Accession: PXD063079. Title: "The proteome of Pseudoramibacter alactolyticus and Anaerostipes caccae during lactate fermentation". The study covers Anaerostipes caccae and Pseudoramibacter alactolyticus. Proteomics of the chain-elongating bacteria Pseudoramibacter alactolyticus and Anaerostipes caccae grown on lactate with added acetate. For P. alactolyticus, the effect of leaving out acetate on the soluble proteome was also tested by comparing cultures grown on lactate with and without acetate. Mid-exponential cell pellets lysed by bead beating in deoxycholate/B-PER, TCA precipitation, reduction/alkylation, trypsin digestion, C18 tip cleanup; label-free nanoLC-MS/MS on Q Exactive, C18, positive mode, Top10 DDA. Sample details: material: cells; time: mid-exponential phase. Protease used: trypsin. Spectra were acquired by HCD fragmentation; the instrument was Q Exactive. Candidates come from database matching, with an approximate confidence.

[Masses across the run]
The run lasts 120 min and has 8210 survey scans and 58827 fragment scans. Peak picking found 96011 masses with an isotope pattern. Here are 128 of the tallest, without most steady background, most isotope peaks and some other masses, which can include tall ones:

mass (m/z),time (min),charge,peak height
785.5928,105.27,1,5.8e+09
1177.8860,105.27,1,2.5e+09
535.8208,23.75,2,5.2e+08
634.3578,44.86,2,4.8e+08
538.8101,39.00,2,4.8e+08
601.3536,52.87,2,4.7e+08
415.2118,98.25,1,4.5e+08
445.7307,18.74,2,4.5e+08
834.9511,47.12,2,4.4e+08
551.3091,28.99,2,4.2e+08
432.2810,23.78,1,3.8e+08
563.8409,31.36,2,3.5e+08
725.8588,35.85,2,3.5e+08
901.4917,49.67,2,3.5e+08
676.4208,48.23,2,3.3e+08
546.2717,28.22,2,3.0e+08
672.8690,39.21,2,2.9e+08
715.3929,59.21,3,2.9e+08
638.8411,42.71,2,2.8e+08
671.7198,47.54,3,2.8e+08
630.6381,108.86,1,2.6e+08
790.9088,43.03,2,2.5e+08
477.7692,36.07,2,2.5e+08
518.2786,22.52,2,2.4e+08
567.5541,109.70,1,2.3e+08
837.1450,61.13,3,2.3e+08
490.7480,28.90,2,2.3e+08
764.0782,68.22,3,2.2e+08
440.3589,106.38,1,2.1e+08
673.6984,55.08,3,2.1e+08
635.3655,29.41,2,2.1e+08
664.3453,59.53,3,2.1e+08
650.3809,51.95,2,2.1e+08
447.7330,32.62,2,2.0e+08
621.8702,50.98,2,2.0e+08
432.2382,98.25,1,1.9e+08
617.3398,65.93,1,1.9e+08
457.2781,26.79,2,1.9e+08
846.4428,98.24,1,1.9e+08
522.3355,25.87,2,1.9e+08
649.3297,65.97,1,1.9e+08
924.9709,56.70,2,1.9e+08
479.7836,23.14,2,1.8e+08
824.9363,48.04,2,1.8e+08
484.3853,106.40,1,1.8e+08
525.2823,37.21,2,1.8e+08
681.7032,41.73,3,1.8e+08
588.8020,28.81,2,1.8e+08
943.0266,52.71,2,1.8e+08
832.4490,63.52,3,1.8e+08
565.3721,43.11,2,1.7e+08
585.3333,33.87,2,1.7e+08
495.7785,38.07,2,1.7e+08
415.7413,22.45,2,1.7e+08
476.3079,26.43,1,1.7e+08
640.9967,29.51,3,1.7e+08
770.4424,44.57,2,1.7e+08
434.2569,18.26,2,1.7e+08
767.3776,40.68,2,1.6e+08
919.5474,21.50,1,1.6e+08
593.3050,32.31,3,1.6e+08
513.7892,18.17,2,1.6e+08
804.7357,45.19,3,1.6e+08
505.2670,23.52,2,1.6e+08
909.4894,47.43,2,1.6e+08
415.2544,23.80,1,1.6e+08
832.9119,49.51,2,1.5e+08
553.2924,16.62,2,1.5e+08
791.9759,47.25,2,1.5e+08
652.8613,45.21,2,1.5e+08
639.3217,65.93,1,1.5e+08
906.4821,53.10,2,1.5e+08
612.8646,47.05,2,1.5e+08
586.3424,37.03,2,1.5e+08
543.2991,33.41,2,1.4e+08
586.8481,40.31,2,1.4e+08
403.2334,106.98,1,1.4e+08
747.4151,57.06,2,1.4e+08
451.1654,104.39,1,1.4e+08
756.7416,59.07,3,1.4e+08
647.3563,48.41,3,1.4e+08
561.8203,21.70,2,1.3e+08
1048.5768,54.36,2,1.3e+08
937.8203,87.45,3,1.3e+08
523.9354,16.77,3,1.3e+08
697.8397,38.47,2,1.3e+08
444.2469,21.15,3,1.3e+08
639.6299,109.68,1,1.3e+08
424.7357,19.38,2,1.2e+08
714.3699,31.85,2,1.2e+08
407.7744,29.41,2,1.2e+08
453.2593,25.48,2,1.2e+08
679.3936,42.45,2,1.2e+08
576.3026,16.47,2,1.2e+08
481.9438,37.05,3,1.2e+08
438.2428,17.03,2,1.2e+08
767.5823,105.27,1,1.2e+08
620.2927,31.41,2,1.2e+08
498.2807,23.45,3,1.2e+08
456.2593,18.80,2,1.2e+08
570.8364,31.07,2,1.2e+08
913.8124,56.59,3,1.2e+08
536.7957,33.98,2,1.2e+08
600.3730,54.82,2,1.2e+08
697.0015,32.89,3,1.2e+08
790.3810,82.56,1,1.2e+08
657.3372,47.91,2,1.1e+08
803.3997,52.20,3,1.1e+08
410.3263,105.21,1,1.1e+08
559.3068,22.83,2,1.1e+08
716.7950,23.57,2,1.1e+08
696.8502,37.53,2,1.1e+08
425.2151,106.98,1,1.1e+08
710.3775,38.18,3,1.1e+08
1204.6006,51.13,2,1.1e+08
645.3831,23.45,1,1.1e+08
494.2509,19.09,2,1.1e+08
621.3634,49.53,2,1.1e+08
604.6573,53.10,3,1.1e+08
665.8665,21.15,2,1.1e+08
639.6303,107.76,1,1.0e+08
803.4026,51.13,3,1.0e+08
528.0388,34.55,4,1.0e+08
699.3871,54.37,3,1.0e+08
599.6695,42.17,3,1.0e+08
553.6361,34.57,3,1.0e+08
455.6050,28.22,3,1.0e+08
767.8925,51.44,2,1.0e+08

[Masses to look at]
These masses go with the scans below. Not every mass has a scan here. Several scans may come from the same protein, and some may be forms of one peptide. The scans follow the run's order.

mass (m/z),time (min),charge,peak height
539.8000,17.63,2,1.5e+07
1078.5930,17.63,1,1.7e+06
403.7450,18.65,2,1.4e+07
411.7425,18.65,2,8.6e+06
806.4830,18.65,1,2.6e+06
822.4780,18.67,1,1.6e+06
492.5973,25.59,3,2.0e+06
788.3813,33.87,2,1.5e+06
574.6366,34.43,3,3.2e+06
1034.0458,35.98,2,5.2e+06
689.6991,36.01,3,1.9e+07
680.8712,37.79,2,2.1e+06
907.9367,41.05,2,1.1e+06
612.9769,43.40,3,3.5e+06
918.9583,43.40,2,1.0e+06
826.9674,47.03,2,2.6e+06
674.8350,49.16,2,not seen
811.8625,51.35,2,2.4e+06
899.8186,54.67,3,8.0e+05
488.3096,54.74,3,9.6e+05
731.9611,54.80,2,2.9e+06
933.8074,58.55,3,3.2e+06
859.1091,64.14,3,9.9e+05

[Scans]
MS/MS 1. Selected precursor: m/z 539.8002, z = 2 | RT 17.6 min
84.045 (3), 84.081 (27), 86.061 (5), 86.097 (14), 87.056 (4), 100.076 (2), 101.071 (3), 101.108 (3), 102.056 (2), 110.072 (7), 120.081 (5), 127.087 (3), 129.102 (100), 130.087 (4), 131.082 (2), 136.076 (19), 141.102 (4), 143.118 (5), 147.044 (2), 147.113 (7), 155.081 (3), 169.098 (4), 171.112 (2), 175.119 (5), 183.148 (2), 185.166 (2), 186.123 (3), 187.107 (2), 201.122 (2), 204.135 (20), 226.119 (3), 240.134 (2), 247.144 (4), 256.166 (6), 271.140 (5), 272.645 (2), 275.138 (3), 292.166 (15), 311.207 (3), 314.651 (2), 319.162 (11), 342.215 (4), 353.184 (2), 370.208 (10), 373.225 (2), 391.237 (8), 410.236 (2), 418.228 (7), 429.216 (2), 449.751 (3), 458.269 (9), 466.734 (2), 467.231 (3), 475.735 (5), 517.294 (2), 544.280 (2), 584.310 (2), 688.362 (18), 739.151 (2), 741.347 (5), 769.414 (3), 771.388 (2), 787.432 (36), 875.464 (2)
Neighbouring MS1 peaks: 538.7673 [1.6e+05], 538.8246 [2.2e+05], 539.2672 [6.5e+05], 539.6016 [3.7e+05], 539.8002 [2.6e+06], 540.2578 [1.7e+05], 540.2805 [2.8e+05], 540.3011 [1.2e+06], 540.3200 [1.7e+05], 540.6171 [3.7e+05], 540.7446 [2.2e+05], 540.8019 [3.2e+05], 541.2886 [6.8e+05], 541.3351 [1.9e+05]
Peaks accounted for: 147.11 y(1); 204.14 y(2); 319.16 y(3); 418.23 y(4); 517.29 y(5); 688.36 y(7); 787.43 y(8); 458.27 y(9)²⁺; 292.17 b(2); 391.24 b(3); 875.46 b(8); 129.10 y(1)-H2O; 130.09 y(1)-NH3; 186.12 y(2)-H2O; 187.11 y(2)-NH3; 769.41 y(8)-H2O; 449.75 y(9)-NH3²⁺; 275.14 b(2)-NH3; 373.23 b(3)-H2O; 272.65 b(5)-H2O²⁺; 271.14 int. VGN; 370.21 int. VGNV; 84.08 immonium K-NH3; 87.06 immonium N; 101.11 immonium K; 136.08 immonium Y
Candidate sequences:
  YKVGNVVDGK (99%)
From: 4-hydroxy-3-methylbut-2-enyl diphosphate reductase (ispH, B0MJ43, Anaerostipes caccae)

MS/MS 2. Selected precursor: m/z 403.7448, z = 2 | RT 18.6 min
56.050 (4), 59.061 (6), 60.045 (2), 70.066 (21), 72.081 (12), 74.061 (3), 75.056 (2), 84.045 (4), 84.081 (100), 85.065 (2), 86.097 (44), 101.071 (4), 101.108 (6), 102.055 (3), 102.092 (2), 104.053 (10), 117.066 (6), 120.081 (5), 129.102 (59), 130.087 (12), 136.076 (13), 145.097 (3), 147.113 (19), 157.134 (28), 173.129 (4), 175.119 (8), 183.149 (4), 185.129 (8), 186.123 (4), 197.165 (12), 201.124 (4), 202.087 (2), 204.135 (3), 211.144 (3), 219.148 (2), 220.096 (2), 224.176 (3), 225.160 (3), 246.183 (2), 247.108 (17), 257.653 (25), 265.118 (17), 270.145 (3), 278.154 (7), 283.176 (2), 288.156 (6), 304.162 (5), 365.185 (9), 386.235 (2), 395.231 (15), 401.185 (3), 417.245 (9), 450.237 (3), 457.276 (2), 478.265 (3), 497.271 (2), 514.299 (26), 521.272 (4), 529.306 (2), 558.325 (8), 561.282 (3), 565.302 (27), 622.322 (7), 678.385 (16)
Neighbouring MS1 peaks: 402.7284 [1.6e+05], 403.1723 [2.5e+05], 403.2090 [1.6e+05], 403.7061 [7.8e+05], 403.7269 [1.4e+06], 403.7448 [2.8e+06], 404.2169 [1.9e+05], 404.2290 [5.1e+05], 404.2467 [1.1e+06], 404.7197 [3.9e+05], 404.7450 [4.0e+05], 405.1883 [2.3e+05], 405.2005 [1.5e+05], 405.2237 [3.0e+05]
Peaks accounted for: 147.11 y(1); 278.15 y(2); 365.19 y(3); 478.27 y(4); 565.30 y(5); 678.39 y(6); 129.10 y(1)-H2O; 130.09 y(1)-NH3; 224.18 b(2)-H2O; 225.16 b(2)-NH3; 101.11 a(1); 395.23 p-NH3²⁺; 270.15 int. SLS-H2O; 288.16 int. SLS; 60.05 immonium S; 84.08 immonium K-NH3; 86.10 immonium L/I; 104.05 immonium M
Candidate sequences:
  KISLSMK (99%)
From: 4-hydroxy-3-methylbut-2-enyl diphosphate reductase (ispH, B0MJ43, Anaerostipes caccae)

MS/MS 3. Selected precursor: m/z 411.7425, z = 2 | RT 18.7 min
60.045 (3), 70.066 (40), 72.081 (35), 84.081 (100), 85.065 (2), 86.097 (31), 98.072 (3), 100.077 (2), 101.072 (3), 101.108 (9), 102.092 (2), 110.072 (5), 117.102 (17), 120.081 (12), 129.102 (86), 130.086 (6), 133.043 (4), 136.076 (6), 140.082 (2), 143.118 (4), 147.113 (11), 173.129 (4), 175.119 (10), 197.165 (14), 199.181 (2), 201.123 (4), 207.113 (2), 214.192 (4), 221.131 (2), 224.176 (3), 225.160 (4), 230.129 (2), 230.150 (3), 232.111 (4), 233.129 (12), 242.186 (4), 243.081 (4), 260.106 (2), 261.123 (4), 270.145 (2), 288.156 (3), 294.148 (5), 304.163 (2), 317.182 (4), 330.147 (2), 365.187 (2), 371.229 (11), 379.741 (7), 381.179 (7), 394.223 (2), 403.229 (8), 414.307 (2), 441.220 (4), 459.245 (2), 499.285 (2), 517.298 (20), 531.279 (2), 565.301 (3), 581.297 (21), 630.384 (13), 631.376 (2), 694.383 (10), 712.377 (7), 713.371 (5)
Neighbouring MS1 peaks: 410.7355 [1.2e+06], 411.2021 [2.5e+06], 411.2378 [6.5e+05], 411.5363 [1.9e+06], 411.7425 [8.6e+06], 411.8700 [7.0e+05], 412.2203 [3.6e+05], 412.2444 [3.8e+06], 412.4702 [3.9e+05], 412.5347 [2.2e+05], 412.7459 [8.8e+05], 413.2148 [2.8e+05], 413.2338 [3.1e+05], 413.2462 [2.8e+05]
Relative to scan 2, this peptide measures about 16.00 Da heavier. Recurring here: that scan's y(1). Shifted by that mass: that scan's y(2) to 294.15, y(3) to 381.18, y(5) to 581.30, y(6) to 694.38.
Peaks accounted for: 147.11 y(1); 294.15 y(2); 381.18 y(3); 581.30 y(5); 694.38 y(6); 242.19 b(2); 129.10 y(1)-H2O; 130.09 y(1)-NH3; 230.15 y(2)-CH4SO; 317.18 y(3)-CH4SO; 517.30 y(5)-CH4SO; 630.38 y(6)-CH4SO; 224.18 b(2)-H2O; 225.16 b(2)-NH3; 101.11 a(1); 214.19 a(2); 379.74 p-CH4SO²⁺; 403.23 p-NH3²⁺; 60.05 immonium S; 84.08 immonium K-NH3; 86.10 immonium L/I
Candidate sequences:
  KISLSM[Oxidation]K (99%)
From: 4-hydroxy-3-methylbut-2-enyl diphosphate reductase (ispH, B0MJ43, Anaerostipes caccae)

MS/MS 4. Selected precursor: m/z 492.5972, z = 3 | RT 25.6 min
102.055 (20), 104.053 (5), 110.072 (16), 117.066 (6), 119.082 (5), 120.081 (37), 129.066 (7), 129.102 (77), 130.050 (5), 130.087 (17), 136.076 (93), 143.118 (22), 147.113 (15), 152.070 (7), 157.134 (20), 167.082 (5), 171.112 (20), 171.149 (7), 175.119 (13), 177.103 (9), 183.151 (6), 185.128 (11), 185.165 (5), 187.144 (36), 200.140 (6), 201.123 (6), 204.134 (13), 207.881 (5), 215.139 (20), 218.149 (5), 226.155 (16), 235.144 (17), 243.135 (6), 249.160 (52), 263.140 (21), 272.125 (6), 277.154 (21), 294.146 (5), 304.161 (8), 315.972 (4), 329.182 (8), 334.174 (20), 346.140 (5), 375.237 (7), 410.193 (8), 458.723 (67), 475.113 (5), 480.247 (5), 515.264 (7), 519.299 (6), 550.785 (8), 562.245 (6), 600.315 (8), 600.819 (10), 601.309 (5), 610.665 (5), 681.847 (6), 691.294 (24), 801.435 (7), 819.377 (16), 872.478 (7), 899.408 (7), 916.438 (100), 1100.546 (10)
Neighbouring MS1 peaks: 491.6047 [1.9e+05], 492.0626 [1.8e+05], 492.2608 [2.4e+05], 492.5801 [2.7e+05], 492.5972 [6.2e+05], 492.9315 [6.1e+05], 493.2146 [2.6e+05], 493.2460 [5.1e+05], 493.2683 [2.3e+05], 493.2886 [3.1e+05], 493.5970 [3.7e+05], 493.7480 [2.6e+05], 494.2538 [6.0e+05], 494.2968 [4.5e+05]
Peaks accounted for: 175.12 y(1); 304.16 y(2); 562.25 y(4); 691.29 y(5); 819.38 y(6); 410.19 y(6)²⁺; 916.44 y(7); 458.72 y(7)²⁺; 515.26 y(8)²⁺; 1100.55 y(9); 550.79 y(9)²⁺; 600.32 y(10)²⁺; 681.85 y(11)²⁺; 277.15 b(2); 899.41 y(7)-NH3; 249.16 a(2); 143.12 int. VA-CO; 157.13 int. AI-CO; 171.11 int. VA; 185.13 int. AI; 226.16 int. PK; 235.14 int. YV-CO; 263.14 int. YV; 334.17 int. YVA; 102.06 immonium E; 136.08 immonium Y; 600.82 y(10)²⁺ 13C
Candidate sequences:
  IYVAIPKEEEER (99%)
From: HAD hydrolase, family IIB (ANACAC_03599, B0MIZ4, Anaerostipes caccae)

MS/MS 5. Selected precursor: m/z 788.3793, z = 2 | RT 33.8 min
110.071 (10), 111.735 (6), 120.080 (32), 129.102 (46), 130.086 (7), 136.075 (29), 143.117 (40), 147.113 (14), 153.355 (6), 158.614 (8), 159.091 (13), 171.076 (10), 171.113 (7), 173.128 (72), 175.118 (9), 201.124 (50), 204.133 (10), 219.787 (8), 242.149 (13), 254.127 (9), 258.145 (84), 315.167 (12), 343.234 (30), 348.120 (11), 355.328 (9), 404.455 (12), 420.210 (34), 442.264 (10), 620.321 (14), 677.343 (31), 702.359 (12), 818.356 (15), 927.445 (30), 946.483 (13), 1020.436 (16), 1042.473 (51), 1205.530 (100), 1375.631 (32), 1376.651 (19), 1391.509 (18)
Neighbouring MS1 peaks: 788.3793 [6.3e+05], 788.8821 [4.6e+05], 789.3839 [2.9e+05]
Peaks accounted for: 147.11 y(1); 204.13 y(2); 420.21 y(4); 620.32 y(6); 677.34 y(7); 927.45 y(9); 1042.47 y(10); 1205.53 y(11); 1375.63 y(13); 201.12 b(2); 258.15 b(3); 129.10 y(1)-H2O; 130.09 y(1)-NH3; 315.17 y(3)-H2O; 173.13 a(2); 143.12 int. IG-CO; 171.11 int. IG; 136.08 immonium Y
Candidate sequences:
  SIGIYDSYGSISEGK (99%)
From: N-acetylglucosamine-6-phosphate deacetylase (nagA, B0MGE8, Anaerostipes caccae)

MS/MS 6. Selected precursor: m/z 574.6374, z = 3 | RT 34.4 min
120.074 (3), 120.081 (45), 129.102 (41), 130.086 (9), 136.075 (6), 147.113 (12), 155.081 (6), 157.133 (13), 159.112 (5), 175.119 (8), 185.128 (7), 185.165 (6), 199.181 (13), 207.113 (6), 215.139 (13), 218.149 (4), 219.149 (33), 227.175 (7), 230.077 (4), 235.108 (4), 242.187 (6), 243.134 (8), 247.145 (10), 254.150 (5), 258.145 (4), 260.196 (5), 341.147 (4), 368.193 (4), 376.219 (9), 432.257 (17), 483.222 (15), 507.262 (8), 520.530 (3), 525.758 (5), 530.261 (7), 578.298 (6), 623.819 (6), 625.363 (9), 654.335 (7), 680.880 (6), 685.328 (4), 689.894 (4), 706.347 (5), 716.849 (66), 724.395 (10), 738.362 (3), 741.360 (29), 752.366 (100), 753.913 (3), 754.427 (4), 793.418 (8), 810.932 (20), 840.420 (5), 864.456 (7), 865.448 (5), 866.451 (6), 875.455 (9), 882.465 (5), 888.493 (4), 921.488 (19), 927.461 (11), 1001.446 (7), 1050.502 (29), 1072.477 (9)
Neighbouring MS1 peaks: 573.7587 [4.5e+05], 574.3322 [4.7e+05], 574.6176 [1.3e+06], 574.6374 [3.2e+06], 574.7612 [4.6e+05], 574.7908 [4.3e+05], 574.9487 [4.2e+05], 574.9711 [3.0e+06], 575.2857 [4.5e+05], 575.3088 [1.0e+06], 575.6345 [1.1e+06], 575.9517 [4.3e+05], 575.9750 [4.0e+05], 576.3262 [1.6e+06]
Peaks accounted for: 147.11 y(1); 376.22 y(3); 507.26 y(4); 654.34 y(5); 741.36 y(6); 840.42 y(7); 927.46 y(8); 242.19 b(2); 724.40 b(7); 882.47 b(9); 129.10 y(1)-H2O; 130.09 y(1)-NH3; 258.15 y(2)-NH3; 864.46 b(9)-H2O; 865.45 b(9)-NH3; 254.15 int. PGV; 368.19 int. PGVN; 483.22 int. PGVND; 120.08 immonium F
Candidate sequences:
  KIPGVNDASVSFMTQK (99%)
From: Heavy metal-associated domain protein (ANACAC_01587, B0MDE4, Anaerostipes caccae)

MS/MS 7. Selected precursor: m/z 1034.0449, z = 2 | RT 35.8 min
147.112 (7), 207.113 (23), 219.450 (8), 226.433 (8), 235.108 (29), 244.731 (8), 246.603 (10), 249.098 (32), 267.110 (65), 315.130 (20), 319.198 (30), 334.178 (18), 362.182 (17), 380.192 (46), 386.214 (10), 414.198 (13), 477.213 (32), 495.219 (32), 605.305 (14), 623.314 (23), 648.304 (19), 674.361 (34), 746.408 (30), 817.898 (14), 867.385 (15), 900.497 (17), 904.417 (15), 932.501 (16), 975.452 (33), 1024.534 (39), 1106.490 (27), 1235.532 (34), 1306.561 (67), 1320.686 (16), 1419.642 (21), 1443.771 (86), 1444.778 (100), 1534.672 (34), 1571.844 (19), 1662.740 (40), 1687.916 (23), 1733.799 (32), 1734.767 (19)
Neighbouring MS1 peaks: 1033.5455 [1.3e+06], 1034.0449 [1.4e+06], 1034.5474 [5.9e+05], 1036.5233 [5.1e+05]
Peaks accounted for: 147.11 y(1); 319.20 y(3); 746.41 y(7); 932.50 y(9); 1443.77 y(14); 1571.84 y(15); 900.50 y(17)²⁺; 267.11 b(2); 380.19 b(3); 495.22 b(4); 623.31 b(5); 1320.69 b(12); 817.90 b(15)²⁺; 249.10 b(2)-H2O; 362.18 b(3)-H2O; 477.21 b(4)-H2O; 605.31 b(5)-H2O; 904.42 b(8)-H2O; 1024.53 p-H2O²⁺; 315.13 int. GQE; 414.20 int. VGQE; 1444.78 y(14) 13C
Candidate sequences:
  EHIDKPSDVLSVGQEITAK isolated at M+1 (99%)
From: 4-hydroxy-3-methylbut-2-enyl diphosphate reductase (ispH, B0MJ43, Anaerostipes caccae)

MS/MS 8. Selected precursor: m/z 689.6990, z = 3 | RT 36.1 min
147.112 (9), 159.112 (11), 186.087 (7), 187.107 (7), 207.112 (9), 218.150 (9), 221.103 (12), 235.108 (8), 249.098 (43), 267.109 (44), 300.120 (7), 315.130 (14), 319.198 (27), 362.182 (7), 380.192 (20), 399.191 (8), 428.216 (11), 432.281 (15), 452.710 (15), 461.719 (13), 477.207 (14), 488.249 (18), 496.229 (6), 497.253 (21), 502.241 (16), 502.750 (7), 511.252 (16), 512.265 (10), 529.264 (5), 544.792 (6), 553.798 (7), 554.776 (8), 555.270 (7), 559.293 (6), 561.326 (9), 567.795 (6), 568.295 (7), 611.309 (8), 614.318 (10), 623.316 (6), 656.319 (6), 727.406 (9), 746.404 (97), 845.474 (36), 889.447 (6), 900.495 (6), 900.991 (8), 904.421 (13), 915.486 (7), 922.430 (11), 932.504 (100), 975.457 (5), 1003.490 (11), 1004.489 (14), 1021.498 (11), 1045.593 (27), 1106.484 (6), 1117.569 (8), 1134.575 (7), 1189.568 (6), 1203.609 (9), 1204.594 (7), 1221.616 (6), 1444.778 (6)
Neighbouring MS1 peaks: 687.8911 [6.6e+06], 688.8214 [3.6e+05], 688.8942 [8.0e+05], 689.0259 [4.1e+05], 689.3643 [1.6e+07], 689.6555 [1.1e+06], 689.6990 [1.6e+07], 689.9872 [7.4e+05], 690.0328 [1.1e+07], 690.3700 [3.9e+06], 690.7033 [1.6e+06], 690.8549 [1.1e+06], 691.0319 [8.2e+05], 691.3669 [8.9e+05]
Peaks accounted for: 147.11 y(1); 218.15 y(2); 319.20 y(3); 432.28 y(4); 561.33 y(5); 746.40 y(7); 845.47 y(8); 932.50 y(9); 1045.59 y(10); 900.50 y(17)²⁺; 267.11 b(2); 380.19 b(3); 623.32 b(5); 922.43 b(8); 461.72 b(8)²⁺; 1021.50 b(9); 511.25 b(9)²⁺; 1134.58 b(10); 567.80 b(10)²⁺; 1221.62 b(11); 611.31 b(11)²⁺; 915.49 y(9)-NH3; 249.10 b(2)-H2O; 362.18 b(3)-H2O; 477.21 b(4)-H2O; 904.42 b(8)-H2O; 452.71 b(8)-H2O²⁺; 1003.49 b(9)-H2O; 502.24 b(9)-H2O²⁺; 1203.61 b(11)-H2O; 1204.59 b(11)-NH3; 159.11 int. SV-CO; 186.09 int. GQ; 187.11 int. SV; 300.12 int. PSD; 315.13 int. GQE; 399.19 int. PSDV; 428.22 int. DKPS; 568.30 b(10)²⁺ 13C; 900.99 y(17)²⁺ 13C; 1004.49 b(9)-H2O 13C
Candidate sequences:
  EHIDKPSDVLSVGQEITAK isolated at M+1 (99%)
From: 4-hydroxy-3-methylbut-2-enyl diphosphate reductase (ispH, B0MJ43, Anaerostipes caccae)

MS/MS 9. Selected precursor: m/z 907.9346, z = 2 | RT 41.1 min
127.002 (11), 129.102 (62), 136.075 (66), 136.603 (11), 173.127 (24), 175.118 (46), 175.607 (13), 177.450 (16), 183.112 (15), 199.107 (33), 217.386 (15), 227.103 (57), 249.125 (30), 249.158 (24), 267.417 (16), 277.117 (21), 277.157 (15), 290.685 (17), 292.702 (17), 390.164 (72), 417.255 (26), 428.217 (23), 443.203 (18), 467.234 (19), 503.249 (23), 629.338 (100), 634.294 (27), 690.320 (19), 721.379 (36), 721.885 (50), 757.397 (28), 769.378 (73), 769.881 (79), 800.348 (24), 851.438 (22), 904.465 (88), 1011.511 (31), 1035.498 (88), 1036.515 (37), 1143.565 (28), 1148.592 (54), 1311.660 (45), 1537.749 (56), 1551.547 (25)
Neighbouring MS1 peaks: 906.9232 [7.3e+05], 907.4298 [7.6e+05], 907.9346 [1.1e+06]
Peaks accounted for: 175.12 y(1); 417.26 y(3); 629.34 y(5); 757.40 y(6); 904.47 y(7); 1035.50 y(8); 1148.59 y(9); 1311.66 y(10); 1537.75 y(12); 769.38 y(12)²⁺; 277.12 b(2); 249.13 a(2); 199.11 int. EP-CO; 227.10 int. EP; 249.16 int. YL-CO; 277.16 int. YL; 390.16 int. PEY; 503.25 int. PEYL; 634.29 int. PEYLM; 136.08 immonium Y; 769.88 y(12)²⁺ 13C
Candidate sequences:
  FEPEYLMFQPDNKR isolated at M+1 (99%)
From: HAD hydrolase, family IIB (ANACAC_03599, B0MIZ4, Anaerostipes caccae)

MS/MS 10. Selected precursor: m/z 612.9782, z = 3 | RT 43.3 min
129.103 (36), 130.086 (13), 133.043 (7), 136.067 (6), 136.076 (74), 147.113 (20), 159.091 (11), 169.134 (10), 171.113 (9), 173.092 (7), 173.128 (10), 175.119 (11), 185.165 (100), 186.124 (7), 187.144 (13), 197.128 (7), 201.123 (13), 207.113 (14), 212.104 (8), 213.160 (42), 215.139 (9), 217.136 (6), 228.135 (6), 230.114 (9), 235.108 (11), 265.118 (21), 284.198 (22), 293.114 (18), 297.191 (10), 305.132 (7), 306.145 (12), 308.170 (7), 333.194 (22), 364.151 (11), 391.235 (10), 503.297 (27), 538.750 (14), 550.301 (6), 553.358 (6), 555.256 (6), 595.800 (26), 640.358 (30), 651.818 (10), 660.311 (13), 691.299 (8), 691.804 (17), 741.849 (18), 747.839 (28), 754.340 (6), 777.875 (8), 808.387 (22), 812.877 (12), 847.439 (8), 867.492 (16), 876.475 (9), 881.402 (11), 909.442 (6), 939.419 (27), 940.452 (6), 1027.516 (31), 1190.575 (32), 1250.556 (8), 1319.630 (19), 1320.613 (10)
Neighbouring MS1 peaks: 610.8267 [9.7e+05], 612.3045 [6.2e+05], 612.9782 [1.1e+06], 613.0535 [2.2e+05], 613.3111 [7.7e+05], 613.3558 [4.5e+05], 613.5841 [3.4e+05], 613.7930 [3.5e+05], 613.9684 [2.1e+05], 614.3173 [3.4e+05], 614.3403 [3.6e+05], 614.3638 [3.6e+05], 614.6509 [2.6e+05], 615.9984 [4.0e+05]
Peaks accounted for: 147.11 y(1); 333.19 y(2); 503.30 y(4); 640.36 y(5); 867.49 y(7); 1027.52 y(8); 1190.58 y(9); 595.80 y(9)²⁺; 1319.63 y(10); 660.31 y(10)²⁺; 741.85 y(11)²⁺; 812.88 y(13)²⁺; 213.16 b(2); 284.20 b(3); 129.10 y(1)-H2O; 130.09 y(1)-NH3; 185.17 a(2); 171.11 int. VA; 207.11 int. AY-CO; 228.14 int. NL; 235.11 int. AY; 265.12 int. YE-CO; 293.11 int. YE; 306.15 int. AAY; 308.17 int. LHG; 364.15 int. AYE; 133.04 immonium C(cam); 136.08 immonium Y; 159.09 immonium W
Candidate sequences:
  LVAAYEYC[Carbamidomethyl]NLHGLWK (99%)
From: Putative superoxide reductase (HMP0721_1220, E6MGT7, Pseudoramibacter alactolyticus)

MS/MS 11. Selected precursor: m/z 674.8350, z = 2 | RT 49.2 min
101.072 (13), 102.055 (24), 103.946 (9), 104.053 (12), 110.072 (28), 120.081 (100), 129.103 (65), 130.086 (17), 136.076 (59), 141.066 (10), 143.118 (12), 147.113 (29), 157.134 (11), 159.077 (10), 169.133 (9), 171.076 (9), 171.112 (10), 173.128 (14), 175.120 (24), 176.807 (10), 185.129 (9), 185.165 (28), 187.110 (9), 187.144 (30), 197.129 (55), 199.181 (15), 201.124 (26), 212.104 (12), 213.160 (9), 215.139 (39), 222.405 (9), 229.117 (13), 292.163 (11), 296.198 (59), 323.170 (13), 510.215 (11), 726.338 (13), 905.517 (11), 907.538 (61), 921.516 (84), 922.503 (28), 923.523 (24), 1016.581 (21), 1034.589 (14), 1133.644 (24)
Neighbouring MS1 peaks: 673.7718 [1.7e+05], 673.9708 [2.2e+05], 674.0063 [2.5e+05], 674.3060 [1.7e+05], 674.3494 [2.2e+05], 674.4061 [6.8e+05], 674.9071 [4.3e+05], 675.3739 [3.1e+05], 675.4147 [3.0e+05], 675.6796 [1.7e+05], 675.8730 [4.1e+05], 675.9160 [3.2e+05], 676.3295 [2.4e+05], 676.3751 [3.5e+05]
Peaks accounted for: nothing assigned
Candidate sequences: unassigned

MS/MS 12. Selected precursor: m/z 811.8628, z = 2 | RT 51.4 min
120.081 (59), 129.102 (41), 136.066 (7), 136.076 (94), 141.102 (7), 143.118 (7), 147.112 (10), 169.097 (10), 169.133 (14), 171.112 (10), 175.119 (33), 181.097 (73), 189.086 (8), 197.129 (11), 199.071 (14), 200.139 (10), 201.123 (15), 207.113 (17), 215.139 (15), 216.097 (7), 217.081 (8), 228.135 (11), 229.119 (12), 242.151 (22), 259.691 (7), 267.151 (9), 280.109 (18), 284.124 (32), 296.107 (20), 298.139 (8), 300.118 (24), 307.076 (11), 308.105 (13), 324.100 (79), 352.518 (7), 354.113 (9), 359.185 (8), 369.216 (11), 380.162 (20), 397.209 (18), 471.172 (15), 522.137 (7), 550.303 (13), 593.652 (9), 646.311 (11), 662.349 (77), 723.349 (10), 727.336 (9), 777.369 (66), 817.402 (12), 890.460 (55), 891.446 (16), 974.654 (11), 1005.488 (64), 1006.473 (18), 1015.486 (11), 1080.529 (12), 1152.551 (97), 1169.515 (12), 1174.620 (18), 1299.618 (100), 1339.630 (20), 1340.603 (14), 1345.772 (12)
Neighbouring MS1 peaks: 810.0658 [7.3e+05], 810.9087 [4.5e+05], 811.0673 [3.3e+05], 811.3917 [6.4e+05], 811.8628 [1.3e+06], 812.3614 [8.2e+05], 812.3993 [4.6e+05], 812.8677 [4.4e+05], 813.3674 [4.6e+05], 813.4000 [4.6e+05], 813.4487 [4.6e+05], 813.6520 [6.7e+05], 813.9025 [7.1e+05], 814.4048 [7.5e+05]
Peaks accounted for: 175.12 y(1); 662.35 y(6); 777.37 y(7); 890.46 y(8); 1005.49 y(9); 1152.55 y(10); 1299.62 y(11); 324.10 b(2); 471.17 b(3); 296.11 a(2); 189.09 int. TD-CO; 197.13 int. TL-H2O; 199.07 int. TD-H2O; 201.12 int. DI-CO; 215.14 int. TL; 217.08 int. TD; 229.12 int. DI; 280.11 int. C[Carbamidomethyl]F-CO; 308.11 int. C[Carbamidomethyl]F; 120.08 immonium F; 136.08 immonium Y
Candidate sequences:
  YC[Carbamidomethyl]FFDIDGTLTDR (99%)
From: HAD hydrolase, family IIB (ANACAC_03599, B0MIZ4, Anaerostipes caccae)

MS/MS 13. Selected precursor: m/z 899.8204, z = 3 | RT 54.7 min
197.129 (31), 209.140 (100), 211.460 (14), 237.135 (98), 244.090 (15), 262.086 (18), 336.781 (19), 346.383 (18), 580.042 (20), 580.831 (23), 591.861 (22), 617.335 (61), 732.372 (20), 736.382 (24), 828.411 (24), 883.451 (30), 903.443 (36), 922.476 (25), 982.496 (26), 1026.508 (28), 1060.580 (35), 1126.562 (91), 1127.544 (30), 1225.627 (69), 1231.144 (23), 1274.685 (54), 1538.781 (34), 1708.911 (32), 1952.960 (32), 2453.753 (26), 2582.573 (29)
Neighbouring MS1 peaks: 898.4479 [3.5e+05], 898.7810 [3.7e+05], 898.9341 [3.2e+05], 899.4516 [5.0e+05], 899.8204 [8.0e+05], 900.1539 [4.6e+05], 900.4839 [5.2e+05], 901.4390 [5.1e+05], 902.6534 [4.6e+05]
Peaks accounted for: 617.34 y(5); 883.45 y(7); 982.50 y(8); 1126.56 y(10); 1225.63 y(11); 1538.78 y(14); 1708.91 y(16); 1231.14 y(24)²⁺; 237.14 b(2); 1060.58 b(11); 1274.69 b(13); 736.38 y(6)-H2O; 209.14 a(2); 197.13 int. VP
Candidate sequences:
  HVPVITVN[Deamidated]GAAVDVVVGSVEHPMLEK (75%)
  anything else (25%)
From: Putative superoxide reductase (HMP0721_1220, E6MGT7, Pseudoramibacter alactolyticus), if the peptide is right

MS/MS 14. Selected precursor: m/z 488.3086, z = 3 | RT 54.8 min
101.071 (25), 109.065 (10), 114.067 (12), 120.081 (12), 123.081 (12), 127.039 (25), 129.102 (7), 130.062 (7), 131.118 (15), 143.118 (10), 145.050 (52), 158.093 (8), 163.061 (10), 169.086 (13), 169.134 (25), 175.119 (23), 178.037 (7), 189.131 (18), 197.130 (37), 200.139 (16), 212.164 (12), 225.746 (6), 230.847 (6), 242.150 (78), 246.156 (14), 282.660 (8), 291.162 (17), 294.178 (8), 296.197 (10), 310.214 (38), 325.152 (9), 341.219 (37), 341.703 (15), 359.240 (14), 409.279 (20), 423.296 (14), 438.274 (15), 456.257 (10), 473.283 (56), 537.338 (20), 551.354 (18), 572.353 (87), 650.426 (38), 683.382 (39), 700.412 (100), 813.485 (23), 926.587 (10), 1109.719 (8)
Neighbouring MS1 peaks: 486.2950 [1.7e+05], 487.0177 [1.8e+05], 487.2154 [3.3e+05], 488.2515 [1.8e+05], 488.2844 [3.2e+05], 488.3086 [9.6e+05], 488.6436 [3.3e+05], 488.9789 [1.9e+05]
Peaks accounted for: 175.12 y(1); 246.16 y(2); 359.24 y(3); 473.28 y(4); 572.35 y(5); 700.41 y(6); 926.59 y(8); 242.15 b(2); 341.22 b(3); 438.27 b(4); 537.34 b(5); 650.43 b(6); 158.09 y(1)-NH3; 456.26 y(4)-NH3; 683.38 y(6)-NH3; 169.13 int. VP-CO; 197.13 int. VP; 296.20 int. VPV; 310.21 int. PVL; 409.28 int. VPVL; 423.30 int. PVLI; 551.35 int. PVLIQ; 101.07 immonium Q
Candidate sequences:
  IQVPVLIQVNLAR (99%)
From: Pyridoxal phosphate homeostasis protein (ANACAC_00306, B0M9T3, Anaerostipes caccae)

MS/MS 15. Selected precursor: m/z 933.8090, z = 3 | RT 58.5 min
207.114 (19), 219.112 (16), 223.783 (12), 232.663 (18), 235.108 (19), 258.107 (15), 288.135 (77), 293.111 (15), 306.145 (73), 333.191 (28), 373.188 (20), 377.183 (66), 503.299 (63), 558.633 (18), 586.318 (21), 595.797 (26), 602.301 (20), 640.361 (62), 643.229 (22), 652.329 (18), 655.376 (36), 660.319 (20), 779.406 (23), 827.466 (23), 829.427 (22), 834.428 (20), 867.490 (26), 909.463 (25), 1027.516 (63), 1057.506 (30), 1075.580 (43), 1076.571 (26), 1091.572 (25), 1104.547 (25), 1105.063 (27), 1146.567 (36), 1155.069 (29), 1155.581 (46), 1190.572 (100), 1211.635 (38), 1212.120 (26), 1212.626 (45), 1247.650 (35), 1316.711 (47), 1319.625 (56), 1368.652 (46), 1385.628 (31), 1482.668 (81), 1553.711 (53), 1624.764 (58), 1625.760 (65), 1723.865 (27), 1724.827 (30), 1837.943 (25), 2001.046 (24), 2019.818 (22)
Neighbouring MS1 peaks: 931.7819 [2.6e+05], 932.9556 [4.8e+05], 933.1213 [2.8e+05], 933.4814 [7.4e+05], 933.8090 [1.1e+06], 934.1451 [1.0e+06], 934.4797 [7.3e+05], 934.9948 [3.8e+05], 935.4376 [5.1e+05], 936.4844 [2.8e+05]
Peaks accounted for: 333.19 y(2); 503.30 y(4); 640.36 y(5); 867.49 y(7); 1027.52 y(8); 1190.57 y(9); 595.80 y(9)²⁺; 1319.63 y(10); 660.32 y(10)²⁺; 1482.67 y(11); 1553.71 y(12); 1624.76 y(13); 1104.55 y(19)²⁺; 1155.07 y(20)²⁺; 1211.64 y(21)²⁺; 306.15 b(3); 377.18 b(4); 1075.58 b(11); 1316.71 b(14); 1146.57 y(20)-NH3²⁺; 288.14 b(3)-H2O; 207.11 int. SF-CO; 219.11 int. FA; 235.11 int. SF; 293.11 int. YE; 1155.58 y(20)²⁺ 13C; 1625.76 y(13) 13C
Candidate sequences:
  ASFALTAGDKLVAAYEYC[Carbamidomethyl]NLHGLWK isolated at M+1 (99%)
From: Putative superoxide reductase (HMP0721_1220, E6MGT7, Pseudoramibacter alactolyticus)

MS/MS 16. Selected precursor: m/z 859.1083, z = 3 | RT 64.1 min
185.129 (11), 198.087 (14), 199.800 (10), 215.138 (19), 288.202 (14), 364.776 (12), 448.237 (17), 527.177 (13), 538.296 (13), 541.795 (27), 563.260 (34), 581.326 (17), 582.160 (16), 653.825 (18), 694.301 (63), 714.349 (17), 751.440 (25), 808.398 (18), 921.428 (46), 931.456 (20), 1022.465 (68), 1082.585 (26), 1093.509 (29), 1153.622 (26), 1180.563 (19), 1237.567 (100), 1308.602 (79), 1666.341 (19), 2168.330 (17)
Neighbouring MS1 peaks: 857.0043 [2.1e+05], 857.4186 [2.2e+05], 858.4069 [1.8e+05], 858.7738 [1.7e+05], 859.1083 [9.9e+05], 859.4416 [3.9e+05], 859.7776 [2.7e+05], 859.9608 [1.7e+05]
Peaks accounted for: 288.20 y(2); 448.24 y(3); 563.26 y(4); 694.30 y(5); 921.43 y(7); 1093.51 y(9); 1237.57 y(11); 1308.60 y(12); 1082.59 b(12); 1153.62 b(13); 751.44 b(8)-NH3; 185.13 int. LA; 215.14 int. TL
Candidate sequences:
  VVGNLATLAEGGAIAGSATNLMDC[Carbamidomethyl]LR isolated at M+1 (90%)
From: N-acetylglucosamine-6-phosphate deacetylase (nagA, B0MGE8, Anaerostipes caccae)

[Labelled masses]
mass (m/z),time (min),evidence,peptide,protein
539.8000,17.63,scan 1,YKVGNVVDGK,ispH
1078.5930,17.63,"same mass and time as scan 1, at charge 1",YKVGNVVDGK,ispH
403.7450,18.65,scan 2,KISLSMK,ispH
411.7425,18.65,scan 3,KISLSM[Oxidation]K,ispH
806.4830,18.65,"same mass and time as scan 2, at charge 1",KISLSMK,ispH
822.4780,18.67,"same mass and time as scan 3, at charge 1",KISLSM[Oxidation]K,ispH
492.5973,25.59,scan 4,IYVAIPKEEEER,"HAD hydrolase, family IIB (B0MIZ4)"
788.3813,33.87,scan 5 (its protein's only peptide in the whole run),SIGIYDSYGSISEGK,nagA (rests on one peptide)
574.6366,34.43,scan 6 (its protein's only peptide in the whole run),KIPGVNDASVSFMTQK,Heavy metal-associated domain protein (B0MDE4) (rests on one peptide)
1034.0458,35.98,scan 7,EHIDKPSDVLSVGQEITAK isolated at M+1,ispH
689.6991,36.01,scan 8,EHIDKPSDVLSVGQEITAK isolated at M+1,ispH
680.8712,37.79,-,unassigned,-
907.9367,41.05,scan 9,FEPEYLMFQPDNKR isolated at M+1,"HAD hydrolase, family IIB (B0MIZ4)"
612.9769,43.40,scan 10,LVAAYEYC[Carbamidomethyl]NLHGLWK,Putative superoxide reductase (E6MGT7)
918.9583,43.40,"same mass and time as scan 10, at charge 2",LVAAYEYC[Carbamidomethyl]NLHGLWK,Putative superoxide reductase (E6MGT7)
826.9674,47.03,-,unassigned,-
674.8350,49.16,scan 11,unassigned,-
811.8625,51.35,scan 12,YC[Carbamidomethyl]FFDIDGTLTDR,"HAD hydrolase, family IIB (B0MIZ4)"
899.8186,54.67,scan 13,HVPVITVN[Deamidated]GAAVDVVVGSVEHPMLEK (uncertain),"Putative superoxide reductase (E6MGT7), if the peptide is right"
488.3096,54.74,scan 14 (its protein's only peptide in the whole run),IQVPVLIQVNLAR,Pyridoxal phosphate homeostasis protein (B0M9T3) (rests on one peptide)
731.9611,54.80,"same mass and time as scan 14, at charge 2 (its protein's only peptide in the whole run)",IQVPVLIQVNLAR,Pyridoxal phosphate homeostasis protein (B0M9T3) (rests on one peptide)
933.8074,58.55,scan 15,ASFALTAGDKLVAAYEYC[Carbamidomethyl]NLHGLWK isolated at M+1,Putative superoxide reductase (E6MGT7)
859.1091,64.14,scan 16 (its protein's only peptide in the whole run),VVGNLATLAEGGAIAGSATNLMDC[Carbamidomethyl]LR isolated at M+1,nagA (rests on one peptide)

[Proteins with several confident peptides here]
- Scans 1, 2, 3, 7 and 8: 3 peptides of 4-hydroxy-3-methylbut-2-enyl diphosphate reductase (ispH, B0MJ43, Anaerostipes caccae). These scans cover residues 550-559, 588-606 and 616-622 of its 633 residues.
- Scans 4, 9 and 12: 3 peptides of HAD hydrolase, family IIB (ANACAC_03599, B0MIZ4, Anaerostipes caccae). These scans cover residues 5-17, 149-160 and 172-185 of its 257 residues.
- Scans 5 and 16: 2 peptides of N-acetylglucosamine-6-phosphate deacetylase (nagA, B0MGE8, Anaerostipes caccae). These scans cover residues 284-309 and 333-347 of its 373 residues.
- Scans 10 and 15: 2 peptides of Putative superoxide reductase (HMP0721_1220, E6MGT7, Pseudoramibacter alactolyticus). These scans cover residues 98-122 of its 125 residues. Scan 13 may belong here too.